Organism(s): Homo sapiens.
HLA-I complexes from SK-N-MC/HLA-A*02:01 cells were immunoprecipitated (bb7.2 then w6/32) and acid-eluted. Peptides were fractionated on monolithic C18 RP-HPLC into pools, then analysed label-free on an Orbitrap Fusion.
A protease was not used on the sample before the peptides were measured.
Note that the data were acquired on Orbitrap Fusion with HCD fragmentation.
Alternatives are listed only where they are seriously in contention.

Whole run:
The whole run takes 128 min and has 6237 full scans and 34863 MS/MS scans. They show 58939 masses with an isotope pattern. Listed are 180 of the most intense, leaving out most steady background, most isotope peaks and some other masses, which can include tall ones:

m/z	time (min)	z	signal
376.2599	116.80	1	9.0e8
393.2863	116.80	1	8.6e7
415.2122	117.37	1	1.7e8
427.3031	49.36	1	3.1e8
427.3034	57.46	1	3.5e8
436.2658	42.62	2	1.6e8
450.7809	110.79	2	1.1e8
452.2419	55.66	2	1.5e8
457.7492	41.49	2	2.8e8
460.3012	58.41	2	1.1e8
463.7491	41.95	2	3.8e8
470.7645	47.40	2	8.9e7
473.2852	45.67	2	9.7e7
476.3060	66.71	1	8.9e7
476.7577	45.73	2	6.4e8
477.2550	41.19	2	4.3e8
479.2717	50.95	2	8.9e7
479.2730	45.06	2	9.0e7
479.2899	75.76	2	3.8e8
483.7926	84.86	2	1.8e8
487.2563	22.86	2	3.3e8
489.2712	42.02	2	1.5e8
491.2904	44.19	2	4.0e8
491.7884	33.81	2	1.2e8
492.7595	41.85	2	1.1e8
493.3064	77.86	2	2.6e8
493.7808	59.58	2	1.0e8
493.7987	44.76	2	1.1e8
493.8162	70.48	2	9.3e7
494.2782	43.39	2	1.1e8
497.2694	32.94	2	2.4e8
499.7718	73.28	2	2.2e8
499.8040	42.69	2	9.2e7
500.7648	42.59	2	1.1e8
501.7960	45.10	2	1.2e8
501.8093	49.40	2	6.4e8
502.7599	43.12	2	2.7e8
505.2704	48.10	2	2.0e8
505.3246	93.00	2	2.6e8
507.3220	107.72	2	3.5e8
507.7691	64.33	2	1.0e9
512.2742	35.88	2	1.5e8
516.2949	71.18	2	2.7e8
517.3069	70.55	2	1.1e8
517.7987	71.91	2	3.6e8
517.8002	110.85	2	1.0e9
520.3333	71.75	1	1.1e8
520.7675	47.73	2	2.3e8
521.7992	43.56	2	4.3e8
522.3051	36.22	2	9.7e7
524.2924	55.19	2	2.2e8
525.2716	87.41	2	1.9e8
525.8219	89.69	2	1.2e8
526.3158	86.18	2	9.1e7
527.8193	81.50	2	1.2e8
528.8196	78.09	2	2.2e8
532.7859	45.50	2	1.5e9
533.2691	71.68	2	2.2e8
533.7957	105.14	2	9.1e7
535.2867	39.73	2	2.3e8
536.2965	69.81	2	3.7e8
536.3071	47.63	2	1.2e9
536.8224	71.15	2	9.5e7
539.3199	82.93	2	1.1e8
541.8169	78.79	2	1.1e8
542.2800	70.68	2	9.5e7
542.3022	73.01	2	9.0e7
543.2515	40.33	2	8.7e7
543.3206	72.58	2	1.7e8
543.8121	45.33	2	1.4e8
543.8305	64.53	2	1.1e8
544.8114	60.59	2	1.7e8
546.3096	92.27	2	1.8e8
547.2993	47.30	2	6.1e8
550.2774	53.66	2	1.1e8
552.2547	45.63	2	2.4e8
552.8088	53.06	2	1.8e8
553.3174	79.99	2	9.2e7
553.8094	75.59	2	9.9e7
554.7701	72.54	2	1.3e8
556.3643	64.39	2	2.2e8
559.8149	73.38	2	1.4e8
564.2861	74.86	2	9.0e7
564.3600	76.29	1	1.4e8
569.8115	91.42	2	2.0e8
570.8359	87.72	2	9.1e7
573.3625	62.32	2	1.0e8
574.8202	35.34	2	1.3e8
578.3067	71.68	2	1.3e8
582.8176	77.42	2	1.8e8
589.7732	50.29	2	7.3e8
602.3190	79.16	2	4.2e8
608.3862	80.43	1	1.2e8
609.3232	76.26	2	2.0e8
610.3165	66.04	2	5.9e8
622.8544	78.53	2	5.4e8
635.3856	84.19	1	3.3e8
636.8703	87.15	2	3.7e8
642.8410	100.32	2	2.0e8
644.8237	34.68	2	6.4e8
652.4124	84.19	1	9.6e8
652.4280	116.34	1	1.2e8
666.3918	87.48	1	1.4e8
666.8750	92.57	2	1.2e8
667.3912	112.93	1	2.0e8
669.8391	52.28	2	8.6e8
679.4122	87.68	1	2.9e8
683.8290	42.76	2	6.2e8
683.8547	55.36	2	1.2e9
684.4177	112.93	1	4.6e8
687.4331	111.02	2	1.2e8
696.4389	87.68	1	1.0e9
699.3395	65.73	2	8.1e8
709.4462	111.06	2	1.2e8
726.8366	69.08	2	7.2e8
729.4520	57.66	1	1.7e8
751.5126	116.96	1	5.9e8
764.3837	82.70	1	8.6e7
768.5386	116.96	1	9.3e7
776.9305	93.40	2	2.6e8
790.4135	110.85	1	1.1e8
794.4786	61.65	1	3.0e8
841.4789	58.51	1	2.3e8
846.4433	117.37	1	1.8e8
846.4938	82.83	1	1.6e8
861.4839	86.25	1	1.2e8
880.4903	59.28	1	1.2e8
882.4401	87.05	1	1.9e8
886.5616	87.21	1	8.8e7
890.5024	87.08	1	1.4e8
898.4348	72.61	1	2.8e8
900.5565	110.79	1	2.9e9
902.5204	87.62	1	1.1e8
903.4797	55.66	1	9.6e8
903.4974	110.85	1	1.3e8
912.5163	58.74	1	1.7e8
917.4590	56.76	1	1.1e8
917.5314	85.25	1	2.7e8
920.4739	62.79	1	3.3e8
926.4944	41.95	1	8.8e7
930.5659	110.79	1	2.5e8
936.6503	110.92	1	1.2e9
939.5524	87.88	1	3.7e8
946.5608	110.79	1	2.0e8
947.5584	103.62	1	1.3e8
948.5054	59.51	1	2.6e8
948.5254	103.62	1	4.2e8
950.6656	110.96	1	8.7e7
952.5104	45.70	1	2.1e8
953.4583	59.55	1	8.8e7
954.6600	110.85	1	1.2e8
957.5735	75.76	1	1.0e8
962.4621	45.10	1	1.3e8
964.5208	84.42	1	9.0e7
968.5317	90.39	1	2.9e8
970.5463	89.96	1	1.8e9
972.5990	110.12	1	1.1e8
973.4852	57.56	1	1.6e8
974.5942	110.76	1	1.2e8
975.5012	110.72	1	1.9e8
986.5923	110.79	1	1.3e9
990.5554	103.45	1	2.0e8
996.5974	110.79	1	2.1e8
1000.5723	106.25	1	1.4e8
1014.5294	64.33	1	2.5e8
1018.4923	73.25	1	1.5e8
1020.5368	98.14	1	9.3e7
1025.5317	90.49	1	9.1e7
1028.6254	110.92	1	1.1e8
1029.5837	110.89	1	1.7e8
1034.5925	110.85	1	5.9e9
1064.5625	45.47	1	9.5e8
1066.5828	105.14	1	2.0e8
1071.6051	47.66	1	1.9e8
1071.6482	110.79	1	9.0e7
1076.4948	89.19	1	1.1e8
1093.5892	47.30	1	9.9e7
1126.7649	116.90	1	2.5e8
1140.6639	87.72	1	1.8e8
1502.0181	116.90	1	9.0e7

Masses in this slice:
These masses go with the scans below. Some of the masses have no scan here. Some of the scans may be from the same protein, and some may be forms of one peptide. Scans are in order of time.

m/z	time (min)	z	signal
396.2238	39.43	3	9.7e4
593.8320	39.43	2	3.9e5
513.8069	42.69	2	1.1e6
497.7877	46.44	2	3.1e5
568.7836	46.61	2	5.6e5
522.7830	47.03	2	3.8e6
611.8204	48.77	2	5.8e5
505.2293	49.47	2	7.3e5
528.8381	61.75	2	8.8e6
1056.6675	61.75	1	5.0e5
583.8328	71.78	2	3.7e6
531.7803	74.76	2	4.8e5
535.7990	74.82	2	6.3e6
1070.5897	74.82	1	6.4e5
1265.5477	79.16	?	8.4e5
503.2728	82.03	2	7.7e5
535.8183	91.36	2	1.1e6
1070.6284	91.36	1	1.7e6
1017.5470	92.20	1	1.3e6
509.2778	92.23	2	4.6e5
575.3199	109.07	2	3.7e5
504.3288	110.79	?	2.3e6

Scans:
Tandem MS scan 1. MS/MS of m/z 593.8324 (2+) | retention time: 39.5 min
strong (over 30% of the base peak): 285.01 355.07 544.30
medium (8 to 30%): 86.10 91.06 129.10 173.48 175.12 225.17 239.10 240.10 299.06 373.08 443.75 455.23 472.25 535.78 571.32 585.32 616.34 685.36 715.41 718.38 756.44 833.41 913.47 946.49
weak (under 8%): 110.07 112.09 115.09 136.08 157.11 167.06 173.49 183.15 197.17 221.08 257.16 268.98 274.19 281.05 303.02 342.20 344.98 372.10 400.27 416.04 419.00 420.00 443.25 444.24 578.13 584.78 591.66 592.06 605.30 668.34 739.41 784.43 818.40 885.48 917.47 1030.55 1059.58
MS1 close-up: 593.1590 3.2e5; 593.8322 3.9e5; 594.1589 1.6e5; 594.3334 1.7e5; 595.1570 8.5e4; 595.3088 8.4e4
Assignments: 274.19 -> y2 | 616.34 -> y5 | 715.41 -> y6 | 917.47 -> y8 | 1030.55 -> y9 | 472.25 -> b4 | 571.32 -> b5 | 685.36 -> b6 | 784.43 -> b7 | 913.47 -> b8 | 257.16 -> y2-NH3 | 455.23 -> b4-NH3 | 668.34 -> b6-NH3 | 756.44 -> a7 | 885.48 -> a8 | 585.32 -> precursor-NH3++ | 86.10 -> immonium L/I | 112.09 -> immonium R-NH3
Best candidate: RLSDVNVERV - very high

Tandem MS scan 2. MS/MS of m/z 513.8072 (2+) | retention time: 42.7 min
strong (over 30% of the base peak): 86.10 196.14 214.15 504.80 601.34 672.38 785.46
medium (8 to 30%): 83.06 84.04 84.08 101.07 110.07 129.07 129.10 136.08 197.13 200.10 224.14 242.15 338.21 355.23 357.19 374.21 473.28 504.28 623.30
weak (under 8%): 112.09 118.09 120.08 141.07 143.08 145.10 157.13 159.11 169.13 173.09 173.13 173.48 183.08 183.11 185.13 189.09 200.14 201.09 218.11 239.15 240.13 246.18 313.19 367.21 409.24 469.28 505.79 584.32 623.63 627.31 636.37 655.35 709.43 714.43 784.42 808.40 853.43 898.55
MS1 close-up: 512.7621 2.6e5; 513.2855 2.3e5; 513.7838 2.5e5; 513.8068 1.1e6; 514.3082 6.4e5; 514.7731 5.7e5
Assignments: 218.11 -> y2 | 374.21 -> y3 | 473.28 -> y4 | 601.34 -> y5 | 672.38 -> y6 | 785.46 -> y7 | 898.55 -> y8 | 242.15 -> b2 | 355.23 -> b3 | 469.28 -> b8++ | 200.10 -> y2-H2O | 201.09 -> y2-NH3 | 357.19 -> y3-NH3 | 584.32 -> y5-NH3 | 655.35 -> y6-NH3 | 224.14 -> b2-H2O | 338.21 -> b3-NH3 | 409.24 -> b4-NH3 | 636.37 -> b6-NH3 | 101.07 -> a1 | 214.15 -> a2 | 504.80 -> precursor-H2O++ | 157.13 -> int(LA-CO) | 185.13 -> int(LA) | 313.19 -> int(LAQ) | 84.04 -> immonium Q-NH3 | 86.10 -> immonium L/I | 112.09 -> immonium R-NH3
Best candidate: QLLAQVRQA - very high

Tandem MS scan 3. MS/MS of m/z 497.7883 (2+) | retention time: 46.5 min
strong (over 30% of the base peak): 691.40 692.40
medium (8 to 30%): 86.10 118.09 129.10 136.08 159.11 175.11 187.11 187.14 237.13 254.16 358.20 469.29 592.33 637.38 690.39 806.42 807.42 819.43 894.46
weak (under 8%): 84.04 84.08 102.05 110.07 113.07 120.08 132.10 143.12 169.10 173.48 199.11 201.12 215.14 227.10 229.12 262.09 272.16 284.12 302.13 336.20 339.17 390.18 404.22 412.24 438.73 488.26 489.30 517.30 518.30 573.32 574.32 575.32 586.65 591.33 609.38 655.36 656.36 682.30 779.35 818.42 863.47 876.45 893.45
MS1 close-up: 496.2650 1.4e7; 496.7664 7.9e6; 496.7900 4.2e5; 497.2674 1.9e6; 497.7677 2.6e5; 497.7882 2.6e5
Assignments: 132.10 -> y1 | 358.20 -> y3 | 469.29 -> b4 | 637.38 -> b6 | 863.47 -> b8 | 609.38 -> a6 | 84.04 -> immonium E-H2O | 86.10 -> immonium L/I | 102.05 -> immonium E
Best candidate: RLAQPAPEL - high

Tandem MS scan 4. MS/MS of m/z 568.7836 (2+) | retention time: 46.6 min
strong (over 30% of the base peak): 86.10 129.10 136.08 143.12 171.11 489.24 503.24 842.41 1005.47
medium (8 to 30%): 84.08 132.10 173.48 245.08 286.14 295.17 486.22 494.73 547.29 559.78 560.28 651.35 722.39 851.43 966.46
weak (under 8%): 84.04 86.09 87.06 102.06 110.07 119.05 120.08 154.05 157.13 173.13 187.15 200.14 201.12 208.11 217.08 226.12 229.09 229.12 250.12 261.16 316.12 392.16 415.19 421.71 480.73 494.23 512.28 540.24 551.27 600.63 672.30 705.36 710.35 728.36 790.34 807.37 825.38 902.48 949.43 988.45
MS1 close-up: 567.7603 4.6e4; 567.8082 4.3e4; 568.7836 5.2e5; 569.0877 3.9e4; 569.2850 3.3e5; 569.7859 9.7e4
Assignments: 132.10 -> y1 | 295.17 -> y2 | 651.35 -> y5 | 722.39 -> y6 | 851.43 -> y7 | 966.46 -> y8 | 171.11 -> b2 | 286.14 -> b3 | 415.19 -> b4 | 486.22 -> b5 | 728.36 -> b7 | 842.41 -> b8 | 421.71 -> b8++ | 1005.47 -> b9 | 503.24 -> b9++ | 705.36 -> y6-NH3 | 949.43 -> y8-NH3 | 710.35 -> b7-H2O | 825.38 -> b8-NH3 | 988.45 -> b9-NH3 | 494.23 -> b9-H2O++ | 494.73 -> b9-NH3++ | 143.12 -> a2 | 559.78 -> precursor-H2O++ | 560.28 -> precursor-NH3++ | 200.14 -> int(AK) | 201.12 -> int(LD-CO) | 217.08 -> int(DE-CO) | 229.09 -> int(NN) | 229.12 -> int(LD) | 245.08 -> int(DE) | 316.12 -> int(DEA) | 392.16 -> int(NNY) | 84.04 -> immonium E-H2O | 84.08 -> immonium K-NH3 | 86.10 -> immonium L/I | 87.06 -> immonium N | 102.06 -> immonium E | 136.08 -> immonium Y
Best candidate: GLDEAKNNYI - very high

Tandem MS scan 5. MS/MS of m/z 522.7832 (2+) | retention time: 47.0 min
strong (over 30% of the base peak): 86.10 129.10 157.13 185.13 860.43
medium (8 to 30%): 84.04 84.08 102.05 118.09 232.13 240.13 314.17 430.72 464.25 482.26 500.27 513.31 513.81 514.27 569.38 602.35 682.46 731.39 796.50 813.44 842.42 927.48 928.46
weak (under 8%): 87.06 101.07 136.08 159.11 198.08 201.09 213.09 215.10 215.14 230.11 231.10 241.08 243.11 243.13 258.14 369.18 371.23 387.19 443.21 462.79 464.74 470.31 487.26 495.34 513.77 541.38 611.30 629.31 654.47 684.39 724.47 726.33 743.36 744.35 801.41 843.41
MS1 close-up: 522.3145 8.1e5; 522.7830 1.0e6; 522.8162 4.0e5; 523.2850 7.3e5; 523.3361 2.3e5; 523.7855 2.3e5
Assignments: 118.09 -> y1 | 232.13 -> y2 | 602.35 -> y5 | 731.39 -> y6 | 860.43 -> y7 | 430.72 -> y7++ | 487.26 -> y8++ | 185.13 -> b2 | 314.17 -> b3 | 443.21 -> b4 | 684.39 -> b6 | 813.44 -> b7 | 927.48 -> b8 | 464.25 -> b8++ | 215.10 -> y2-NH3 | 842.42 -> y7-H2O | 843.41 -> y7-NH3 | 157.13 -> a2 | 513.77 -> precursor-H2O++ | 514.27 -> precursor-NH3++ | 215.14 -> int(LE-CO) | 240.13 -> int(EK-H2O) | 243.13 -> int(LE) | 258.14 -> int(EK) | 369.18 -> int(EEK-H2O) | 371.23 -> int(EKL) | 387.19 -> int(EEK) | 500.27 -> int(LEEK) | 84.04 -> immonium E-H2O | 84.08 -> immonium K-NH3 | 86.10 -> immonium L/I | 87.06 -> immonium N | 102.05 -> immonium E
Best candidate: ALEEKLENV - very high
Another precursor seems to contribute: RVLTVINQT, 2+, precursor 522.31. Ions: 470.31 -> b4 | 569.38 -> b5 | 682.46 -> b6 | 796.50 -> b7

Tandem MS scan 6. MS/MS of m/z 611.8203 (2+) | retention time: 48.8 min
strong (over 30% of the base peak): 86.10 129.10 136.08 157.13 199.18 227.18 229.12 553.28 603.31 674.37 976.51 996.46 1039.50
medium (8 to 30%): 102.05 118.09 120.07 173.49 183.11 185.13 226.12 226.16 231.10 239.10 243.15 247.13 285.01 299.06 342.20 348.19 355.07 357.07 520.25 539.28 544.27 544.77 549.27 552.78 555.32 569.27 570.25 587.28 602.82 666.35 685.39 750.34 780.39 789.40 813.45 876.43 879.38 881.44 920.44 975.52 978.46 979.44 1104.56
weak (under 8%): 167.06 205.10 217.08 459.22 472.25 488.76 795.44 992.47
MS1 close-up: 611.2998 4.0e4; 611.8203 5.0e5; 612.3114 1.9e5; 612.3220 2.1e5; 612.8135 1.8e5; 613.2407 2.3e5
Assignments: 118.09 -> y1 | 247.13 -> y2 | 666.35 -> y5 | 780.39 -> y6 | 881.44 -> y7 | 996.46 -> y8 | 227.18 -> b2 | 342.20 -> b3 | 685.39 -> b6 | 813.45 -> b7 | 976.51 -> b8 | 488.76 -> b8++ | 553.28 -> b9++ | 229.12 -> y2-H2O | 978.46 -> y8-H2O | 979.44 -> y8-NH3 | 539.28 -> b5-H2O | 795.44 -> b7-H2O | 544.27 -> b9-H2O++ | 544.77 -> b9-NH3++ | 199.18 -> a2 | 602.82 -> precursor-H2O++ | 603.31 -> precursor-NH3++ | 217.08 -> int(DT) | 243.15 -> int(NK) | 459.22 -> int(DTNK) | 472.25 -> int(TNKQ) | 549.27 -> int(KQYE) | 86.10 -> immonium L/I | 102.05 -> immonium E | 136.08 -> immonium Y
Best candidate: LLDTNKQYEV - very high

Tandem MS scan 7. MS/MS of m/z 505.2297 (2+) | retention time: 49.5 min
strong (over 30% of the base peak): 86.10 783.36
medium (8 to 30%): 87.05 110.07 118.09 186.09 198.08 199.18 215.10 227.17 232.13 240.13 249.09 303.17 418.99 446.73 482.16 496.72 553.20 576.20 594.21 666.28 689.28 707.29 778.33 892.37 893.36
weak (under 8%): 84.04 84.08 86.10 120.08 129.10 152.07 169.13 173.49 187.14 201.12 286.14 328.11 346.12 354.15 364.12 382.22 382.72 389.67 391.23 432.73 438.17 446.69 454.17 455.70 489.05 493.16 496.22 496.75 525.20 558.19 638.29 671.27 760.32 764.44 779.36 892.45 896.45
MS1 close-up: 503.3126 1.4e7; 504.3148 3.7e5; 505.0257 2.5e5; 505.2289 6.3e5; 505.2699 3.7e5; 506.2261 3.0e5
Assignments: 118.09 -> y1 | 232.13 -> y2 | 303.17 -> y3 | 249.09 -> b2 | 364.12 -> b3 | 493.16 -> b4 | 594.21 -> b5 | 707.29 -> b6 | 778.33 -> b7 | 892.37 -> b8 | 215.10 -> y2-NH3 | 286.14 -> y3-NH3 | 576.20 -> b5-H2O | 689.28 -> b6-H2O | 760.32 -> b7-H2O | 496.22 -> precursor-H2O++ | 496.72 -> precursor-NH3++ | 186.09 -> int(AN) | 328.11 -> int(TDE-H2O) | 346.12 -> int(TDE) | 84.04 -> immonium E-H2O | 86.10 -> immonium L/I | 87.05 -> immonium N
Best candidate: M(ox)TDETIANV - very high
Another precursor seems to contribute: IIDDNHAIV, 2+, precursor 505.27. Ions: 227.17 -> b2 | 779.36 -> b7 | 783.36 -> y7 | 892.45 -> b8 | 896.45 -> y8

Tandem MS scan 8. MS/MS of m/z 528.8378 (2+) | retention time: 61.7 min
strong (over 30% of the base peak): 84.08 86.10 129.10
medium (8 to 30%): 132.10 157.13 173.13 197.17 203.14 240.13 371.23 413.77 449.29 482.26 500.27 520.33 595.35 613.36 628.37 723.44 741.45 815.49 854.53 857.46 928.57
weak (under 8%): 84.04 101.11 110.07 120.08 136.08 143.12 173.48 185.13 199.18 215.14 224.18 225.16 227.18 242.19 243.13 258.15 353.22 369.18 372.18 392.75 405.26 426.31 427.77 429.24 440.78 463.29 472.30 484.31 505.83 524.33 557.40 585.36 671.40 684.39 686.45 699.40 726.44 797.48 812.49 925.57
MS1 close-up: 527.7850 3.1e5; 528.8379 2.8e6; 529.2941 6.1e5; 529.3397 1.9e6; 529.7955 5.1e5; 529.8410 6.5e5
Assignments: 132.10 -> y1 | 203.14 -> y2 | 557.40 -> y5 | 686.45 -> y6 | 815.49 -> y7 | 928.57 -> y8 | 242.19 -> b2 | 371.23 -> b3 | 500.27 -> b4 | 628.37 -> b5 | 741.45 -> b6 | 854.53 -> b7 | 427.77 -> b7++ | 925.57 -> b8 | 463.29 -> b8++ | 185.13 -> y2-H2O | 797.48 -> y7-H2O | 224.18 -> b2-H2O | 225.16 -> b2-NH3 | 353.22 -> b3-H2O | 482.26 -> b4-H2O | 723.44 -> b6-H2O | 101.11 -> a1 | 520.33 -> precursor-NH3++ | 372.18 -> int(LEE) | 426.31 -> int(KLLA) | 484.31 -> int(EKLL) | 84.04 -> immonium E-H2O | 84.08 -> immonium K-NH3 | 86.10 -> immonium L/I
Best candidate: KLEEKLLAL - very high
Another precursor seems to contribute: SLGEFHVRL, 2+, precursor 529.29. Ions: 258.15 -> b3 | 524.33 -> y4 | 671.40 -> y5 | 857.46 -> y7

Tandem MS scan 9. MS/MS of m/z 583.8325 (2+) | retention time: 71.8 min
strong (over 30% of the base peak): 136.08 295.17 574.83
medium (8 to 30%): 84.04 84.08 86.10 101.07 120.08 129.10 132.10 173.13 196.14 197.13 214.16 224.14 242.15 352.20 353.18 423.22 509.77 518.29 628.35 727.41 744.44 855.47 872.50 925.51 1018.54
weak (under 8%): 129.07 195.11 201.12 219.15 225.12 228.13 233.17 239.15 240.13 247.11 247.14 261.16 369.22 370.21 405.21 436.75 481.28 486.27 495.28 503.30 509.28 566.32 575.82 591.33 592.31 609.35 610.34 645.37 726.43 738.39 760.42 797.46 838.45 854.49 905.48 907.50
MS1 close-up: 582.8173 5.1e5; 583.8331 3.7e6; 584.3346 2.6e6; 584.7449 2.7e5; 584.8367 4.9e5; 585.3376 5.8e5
Assignments: 132.10 -> y1 | 295.17 -> y2 | 423.22 -> y3 | 797.46 -> y6 | 925.51 -> y7 | 242.15 -> b2 | 370.21 -> b3 | 645.37 -> b5 | 744.44 -> b6 | 872.50 -> b7 | 436.75 -> b7++ | 518.29 -> b8++ | 405.21 -> y3-H2O | 224.14 -> b2-H2O | 225.12 -> b2-NH3 | 352.20 -> b3-H2O | 353.18 -> b3-NH3 | 481.28 -> b4-NH3 | 628.35 -> b5-NH3 | 726.43 -> b6-H2O | 727.41 -> b6-NH3 | 854.49 -> b7-H2O | 855.47 -> b7-NH3 | 1018.54 -> b8-NH3 | 509.28 -> b8-H2O++ | 509.77 -> b8-NH3++ | 101.07 -> a1 | 214.16 -> a2 | 574.83 -> precursor-H2O++ | 219.15 -> int(FV-CO) | 228.13 -> int(VQ) | 247.14 -> int(FV) | 503.30 -> int(QKFV) | 84.04 -> immonium Q-NH3 | 84.08 -> immonium K-NH3 | 86.10 -> immonium L/I | 120.08 -> immonium F | 136.08 -> immonium Y
Best candidate: QLQKFVQYL - very high

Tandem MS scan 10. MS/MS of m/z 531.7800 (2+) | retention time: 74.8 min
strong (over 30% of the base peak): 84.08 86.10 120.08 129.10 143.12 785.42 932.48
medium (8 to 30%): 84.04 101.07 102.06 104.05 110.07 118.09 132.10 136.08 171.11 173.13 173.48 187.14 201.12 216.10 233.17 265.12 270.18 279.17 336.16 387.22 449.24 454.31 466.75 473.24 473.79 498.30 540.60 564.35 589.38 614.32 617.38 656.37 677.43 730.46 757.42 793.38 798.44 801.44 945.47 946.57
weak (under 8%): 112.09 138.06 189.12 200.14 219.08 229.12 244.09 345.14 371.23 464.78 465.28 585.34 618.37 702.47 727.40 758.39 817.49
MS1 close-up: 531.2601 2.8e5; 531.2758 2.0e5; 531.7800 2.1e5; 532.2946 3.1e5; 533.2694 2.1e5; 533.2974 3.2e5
Assignments: 118.09 -> y1 | 265.12 -> y2 | 336.16 -> y3 | 449.24 -> y4 | 793.38 -> y7 | 171.11 -> b2 | 270.18 -> b3 | 371.23 -> b4 | 614.32 -> b6 | 727.40 -> b7 | 798.44 -> b8 | 945.47 -> b9 | 201.12 -> y2-CH4SO | 143.12 -> a2 | 345.14 -> int(TNE) | 84.04 -> immonium E-H2O | 86.10 -> immonium L/I | 102.06 -> immonium E | 104.05 -> immonium M
Best candidate: GLVTNEIAM(ox)V - very high
Another precursor seems to contribute: RILDSAEFI, 2+, precursor 532.29. Ions: 132.10 -> y1 | 279.17 -> y2 | 498.30 -> b4 | 585.34 -> b5 | 656.37 -> b6 | 785.42 -> b7 | 932.48 -> b8

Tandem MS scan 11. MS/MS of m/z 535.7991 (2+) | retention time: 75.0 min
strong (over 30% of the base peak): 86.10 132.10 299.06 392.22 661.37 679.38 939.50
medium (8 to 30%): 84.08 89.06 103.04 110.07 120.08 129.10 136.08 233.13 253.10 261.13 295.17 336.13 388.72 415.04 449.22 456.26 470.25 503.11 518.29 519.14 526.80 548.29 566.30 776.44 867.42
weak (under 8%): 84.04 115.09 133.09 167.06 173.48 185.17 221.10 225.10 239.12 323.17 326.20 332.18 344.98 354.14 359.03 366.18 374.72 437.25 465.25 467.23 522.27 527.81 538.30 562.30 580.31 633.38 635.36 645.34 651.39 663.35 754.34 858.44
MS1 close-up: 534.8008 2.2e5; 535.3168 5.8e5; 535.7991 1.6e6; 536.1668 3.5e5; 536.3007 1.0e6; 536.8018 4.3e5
Assignments: 132.10 -> y1 | 295.17 -> y2 | 392.22 -> y3 | 858.44 -> y7 | 465.25 -> b4 | 233.13 -> b4++ | 566.30 -> b5 | 679.38 -> b6 | 776.44 -> b7 | 388.72 -> b7++ | 939.50 -> b8 | 470.25 -> b8++ | 548.29 -> b5-H2O | 661.37 -> b6-H2O | 185.17 -> a2 | 437.25 -> a4 | 538.30 -> a5 | 651.39 -> a6 | 526.80 -> precursor-H2O++ | 221.10 -> int(HT-H2O) | 225.10 -> int(DH-CO) | 239.12 -> int(HT) | 253.10 -> int(DH) | 261.13 -> int(PY) | 336.13 -> int(DHT-H2O) | 354.14 -> int(DHT) | 366.18 -> int(LDH) | 467.23 -> int(LDHT) | 86.10 -> immonium L/I | 110.07 -> immonium H | 136.08 -> immonium Y
Best candidate: VLDHTIPYL - very high

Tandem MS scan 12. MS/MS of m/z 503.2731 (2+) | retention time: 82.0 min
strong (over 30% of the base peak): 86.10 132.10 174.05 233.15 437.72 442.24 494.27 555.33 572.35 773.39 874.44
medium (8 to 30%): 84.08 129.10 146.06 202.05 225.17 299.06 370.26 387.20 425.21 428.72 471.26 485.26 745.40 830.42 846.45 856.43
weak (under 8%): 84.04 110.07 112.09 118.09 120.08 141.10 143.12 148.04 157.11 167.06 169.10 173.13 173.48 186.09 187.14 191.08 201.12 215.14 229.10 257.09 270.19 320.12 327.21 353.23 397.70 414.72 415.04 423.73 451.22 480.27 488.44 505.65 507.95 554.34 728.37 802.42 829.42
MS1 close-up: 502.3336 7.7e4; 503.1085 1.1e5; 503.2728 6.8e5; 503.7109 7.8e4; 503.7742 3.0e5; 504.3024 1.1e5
Assignments: 132.10 -> y1 | 233.15 -> y2 | 270.19 -> b2 | 327.21 -> b3 | 442.24 -> b4 | 773.39 -> b7 | 387.20 -> b7++ | 874.44 -> b8 | 437.72 -> b8++ | 215.14 -> y2-H2O | 425.21 -> b4-NH3 | 856.43 -> b8-H2O | 428.72 -> b8-H2O++ | 745.40 -> a7 | 846.45 -> a8 | 494.27 -> precursor-H2O++ | 86.10 -> immonium L/I | 112.09 -> immonium R-NH3 | 120.08 -> immonium F
Best candidate: RLGDSPFTI - very high

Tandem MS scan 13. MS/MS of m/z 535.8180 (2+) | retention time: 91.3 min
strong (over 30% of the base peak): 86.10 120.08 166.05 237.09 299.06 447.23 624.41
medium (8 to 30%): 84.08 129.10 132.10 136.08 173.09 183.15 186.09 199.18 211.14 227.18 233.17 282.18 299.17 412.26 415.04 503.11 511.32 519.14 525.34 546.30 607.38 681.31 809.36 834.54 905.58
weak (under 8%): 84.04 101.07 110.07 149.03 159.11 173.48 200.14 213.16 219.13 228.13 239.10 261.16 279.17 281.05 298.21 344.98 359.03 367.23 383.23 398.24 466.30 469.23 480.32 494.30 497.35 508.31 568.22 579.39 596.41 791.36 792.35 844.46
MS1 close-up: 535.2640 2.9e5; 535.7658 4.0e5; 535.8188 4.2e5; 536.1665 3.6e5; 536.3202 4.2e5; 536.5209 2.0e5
Assignments: 166.05 -> y1 | 237.09 -> y2 | 447.23 -> y4 | 546.30 -> y5 | 844.46 -> y8 | 227.18 -> b2 | 298.21 -> b3 | 412.26 -> b4 | 525.34 -> b5 | 624.41 -> b6 | 834.54 -> b8 | 905.58 -> b9 | 173.09 -> y2-CH4SO | 383.23 -> y4-CH4SO | 508.31 -> b5-NH3 | 607.38 -> b6-NH3 | 199.18 -> a2 | 497.35 -> a5 | 596.41 -> a6 | 183.15 -> int(PI-CO) | 186.09 -> int(AN) | 200.14 -> int(NI-CO) | 211.14 -> int(PI) | 213.16 -> int(IV) | 228.13 -> int(NI) | 282.18 -> int(PIA) | 299.17 -> int(LAN) | 398.24 -> int(ANIV) | 86.10 -> immonium L/I
Best candidate: LLANIVPIAM(ox) - very high

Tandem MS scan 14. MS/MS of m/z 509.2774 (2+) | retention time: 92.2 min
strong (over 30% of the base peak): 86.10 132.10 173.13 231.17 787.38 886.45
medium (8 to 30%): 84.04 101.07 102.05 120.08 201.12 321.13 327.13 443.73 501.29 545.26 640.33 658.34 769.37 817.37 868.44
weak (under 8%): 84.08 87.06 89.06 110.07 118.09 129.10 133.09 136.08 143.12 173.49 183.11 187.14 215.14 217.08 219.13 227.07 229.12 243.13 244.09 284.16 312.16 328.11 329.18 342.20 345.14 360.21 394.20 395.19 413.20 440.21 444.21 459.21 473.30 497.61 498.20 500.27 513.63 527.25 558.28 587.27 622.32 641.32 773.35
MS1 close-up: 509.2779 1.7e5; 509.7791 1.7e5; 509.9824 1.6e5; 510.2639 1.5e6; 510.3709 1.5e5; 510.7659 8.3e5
Assignments: 132.10 -> y1 | 231.17 -> y2 | 360.21 -> y3 | 473.30 -> y4 | 201.12 -> b2 | 329.18 -> b3 | 444.21 -> b4 | 545.26 -> b5 | 658.34 -> b6 | 787.38 -> b7 | 886.45 -> b8 | 342.20 -> y3-H2O | 183.11 -> b2-H2O | 312.16 -> b3-NH3 | 527.25 -> b5-H2O | 640.33 -> b6-H2O | 641.32 -> b6-NH3 | 769.37 -> b7-H2O | 868.44 -> b8-H2O | 173.13 -> a2 | 500.27 -> precursor-H2O++ | 187.14 -> int(TL-CO) | 215.14 -> int(TL) | 217.08 -> int(DT) | 229.12 -> int(EV) | 243.13 -> int(LE) | 244.09 -> int(QD) | 327.13 -> int(QDT-H2O) | 345.14 -> int(QDT) | 459.21 -> int(DTLE) | 84.04 -> immonium E-H2O | 86.10 -> immonium L/I | 101.07 -> immonium Q | 102.05 -> immonium E
Best candidate: SLQDTLEVL - very high

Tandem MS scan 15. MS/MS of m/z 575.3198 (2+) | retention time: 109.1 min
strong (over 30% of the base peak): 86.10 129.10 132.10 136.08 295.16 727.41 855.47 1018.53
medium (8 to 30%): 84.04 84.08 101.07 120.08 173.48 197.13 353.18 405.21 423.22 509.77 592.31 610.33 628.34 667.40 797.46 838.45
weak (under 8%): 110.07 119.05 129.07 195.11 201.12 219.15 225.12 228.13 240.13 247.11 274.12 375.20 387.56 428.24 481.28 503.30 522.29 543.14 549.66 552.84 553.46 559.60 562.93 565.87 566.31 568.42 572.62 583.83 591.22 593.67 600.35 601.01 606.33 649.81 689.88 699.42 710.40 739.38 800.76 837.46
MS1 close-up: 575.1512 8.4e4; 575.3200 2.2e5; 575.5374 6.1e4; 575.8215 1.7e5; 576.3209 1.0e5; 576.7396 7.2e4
Against scan 9, this peptide measures about 17.03 Da lighter. Shared peaks include that scan's y1, y2, y3 and y6. Shifted by that mass: that scan's b2 to 225.12, b3 to 353.18, b5 to 628.34, b6 to 727.41, b7 to 855.47.
Assignments: 132.10 -> y1 | 295.16 -> y2 | 423.22 -> y3 | 522.29 -> y4 | 797.46 -> y6 | 225.12 -> b2 | 353.18 -> b3 | 481.28 -> b4 | 628.34 -> b5 | 727.41 -> b6 | 855.47 -> b7 | 428.24 -> b7++ | 1018.53 -> b8 | 509.77 -> b8++ | 405.21 -> y3-H2O | 610.33 -> b5-H2O | 837.46 -> b7-H2O | 838.45 -> b7-NH3 | 84.04 -> a1 | 197.13 -> a2 | 600.35 -> a5 | 699.42 -> a6 | 566.31 -> precursor-H2O++ | 228.13 -> int(VQ) | 375.20 -> int(FVQ) | 503.30 -> int(QKFV) | 84.08 -> immonium K-NH3 | 86.10 -> immonium L/I | 101.07 -> immonium Q | 120.08 -> immonium F | 136.08 -> immonium Y
Best candidate: (pyro)-QLQKFVQYL - very high

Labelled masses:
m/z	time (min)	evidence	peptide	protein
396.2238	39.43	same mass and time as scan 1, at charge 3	RLSDVNVERV	HELZ
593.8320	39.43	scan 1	RLSDVNVERV	HELZ
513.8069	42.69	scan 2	QLLAQVRQA	PIGQ
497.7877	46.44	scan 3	RLAQPAPEL	OFD1
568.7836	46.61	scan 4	GLDEAKNNYI	CENPF
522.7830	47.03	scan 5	ALEEKLENV	CENPO
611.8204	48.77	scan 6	LLDTNKQYEV	CENPF
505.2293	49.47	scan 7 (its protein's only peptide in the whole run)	M(ox)TDETIANV	SAR1B (rests on one peptide)
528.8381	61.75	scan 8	KLEEKLLAL	GPS2
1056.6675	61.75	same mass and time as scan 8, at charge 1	KLEEKLLAL	GPS2
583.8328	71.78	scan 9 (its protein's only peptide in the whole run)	QLQKFVQYL	ZSWIM6 (or a close relative) (rests on one peptide)
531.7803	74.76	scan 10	GLVTNEIAM(ox)V	IFIH1
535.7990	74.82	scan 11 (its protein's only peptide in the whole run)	VLDHTIPYL	IVD (rests on one peptide)
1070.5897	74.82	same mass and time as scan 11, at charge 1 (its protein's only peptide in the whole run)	VLDHTIPYL	IVD (rests on one peptide)
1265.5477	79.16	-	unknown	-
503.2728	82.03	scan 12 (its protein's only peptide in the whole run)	RLGDSPFTI	MGAT5B (rests on one peptide)
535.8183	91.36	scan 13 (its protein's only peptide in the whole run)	LLANIVPIAM(ox)	MT-ND4L (rests on one peptide)
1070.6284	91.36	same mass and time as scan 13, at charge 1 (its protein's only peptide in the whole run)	LLANIVPIAM(ox)	MT-ND4L (rests on one peptide)
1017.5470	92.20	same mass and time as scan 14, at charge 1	SLQDTLEVL	CENPF
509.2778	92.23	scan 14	SLQDTLEVL	CENPF
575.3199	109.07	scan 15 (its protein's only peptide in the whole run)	(pyro)-QLQKFVQYL	ZSWIM6 (or a close relative) (rests on one peptide)
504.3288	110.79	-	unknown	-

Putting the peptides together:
- Scans 4, 6 and 14: 3 peptides of Centromere protein F (CENPF, P49454). These scans cover residues 2488-2497, 2578-2586 and 2714-2723 of its 3114 residues.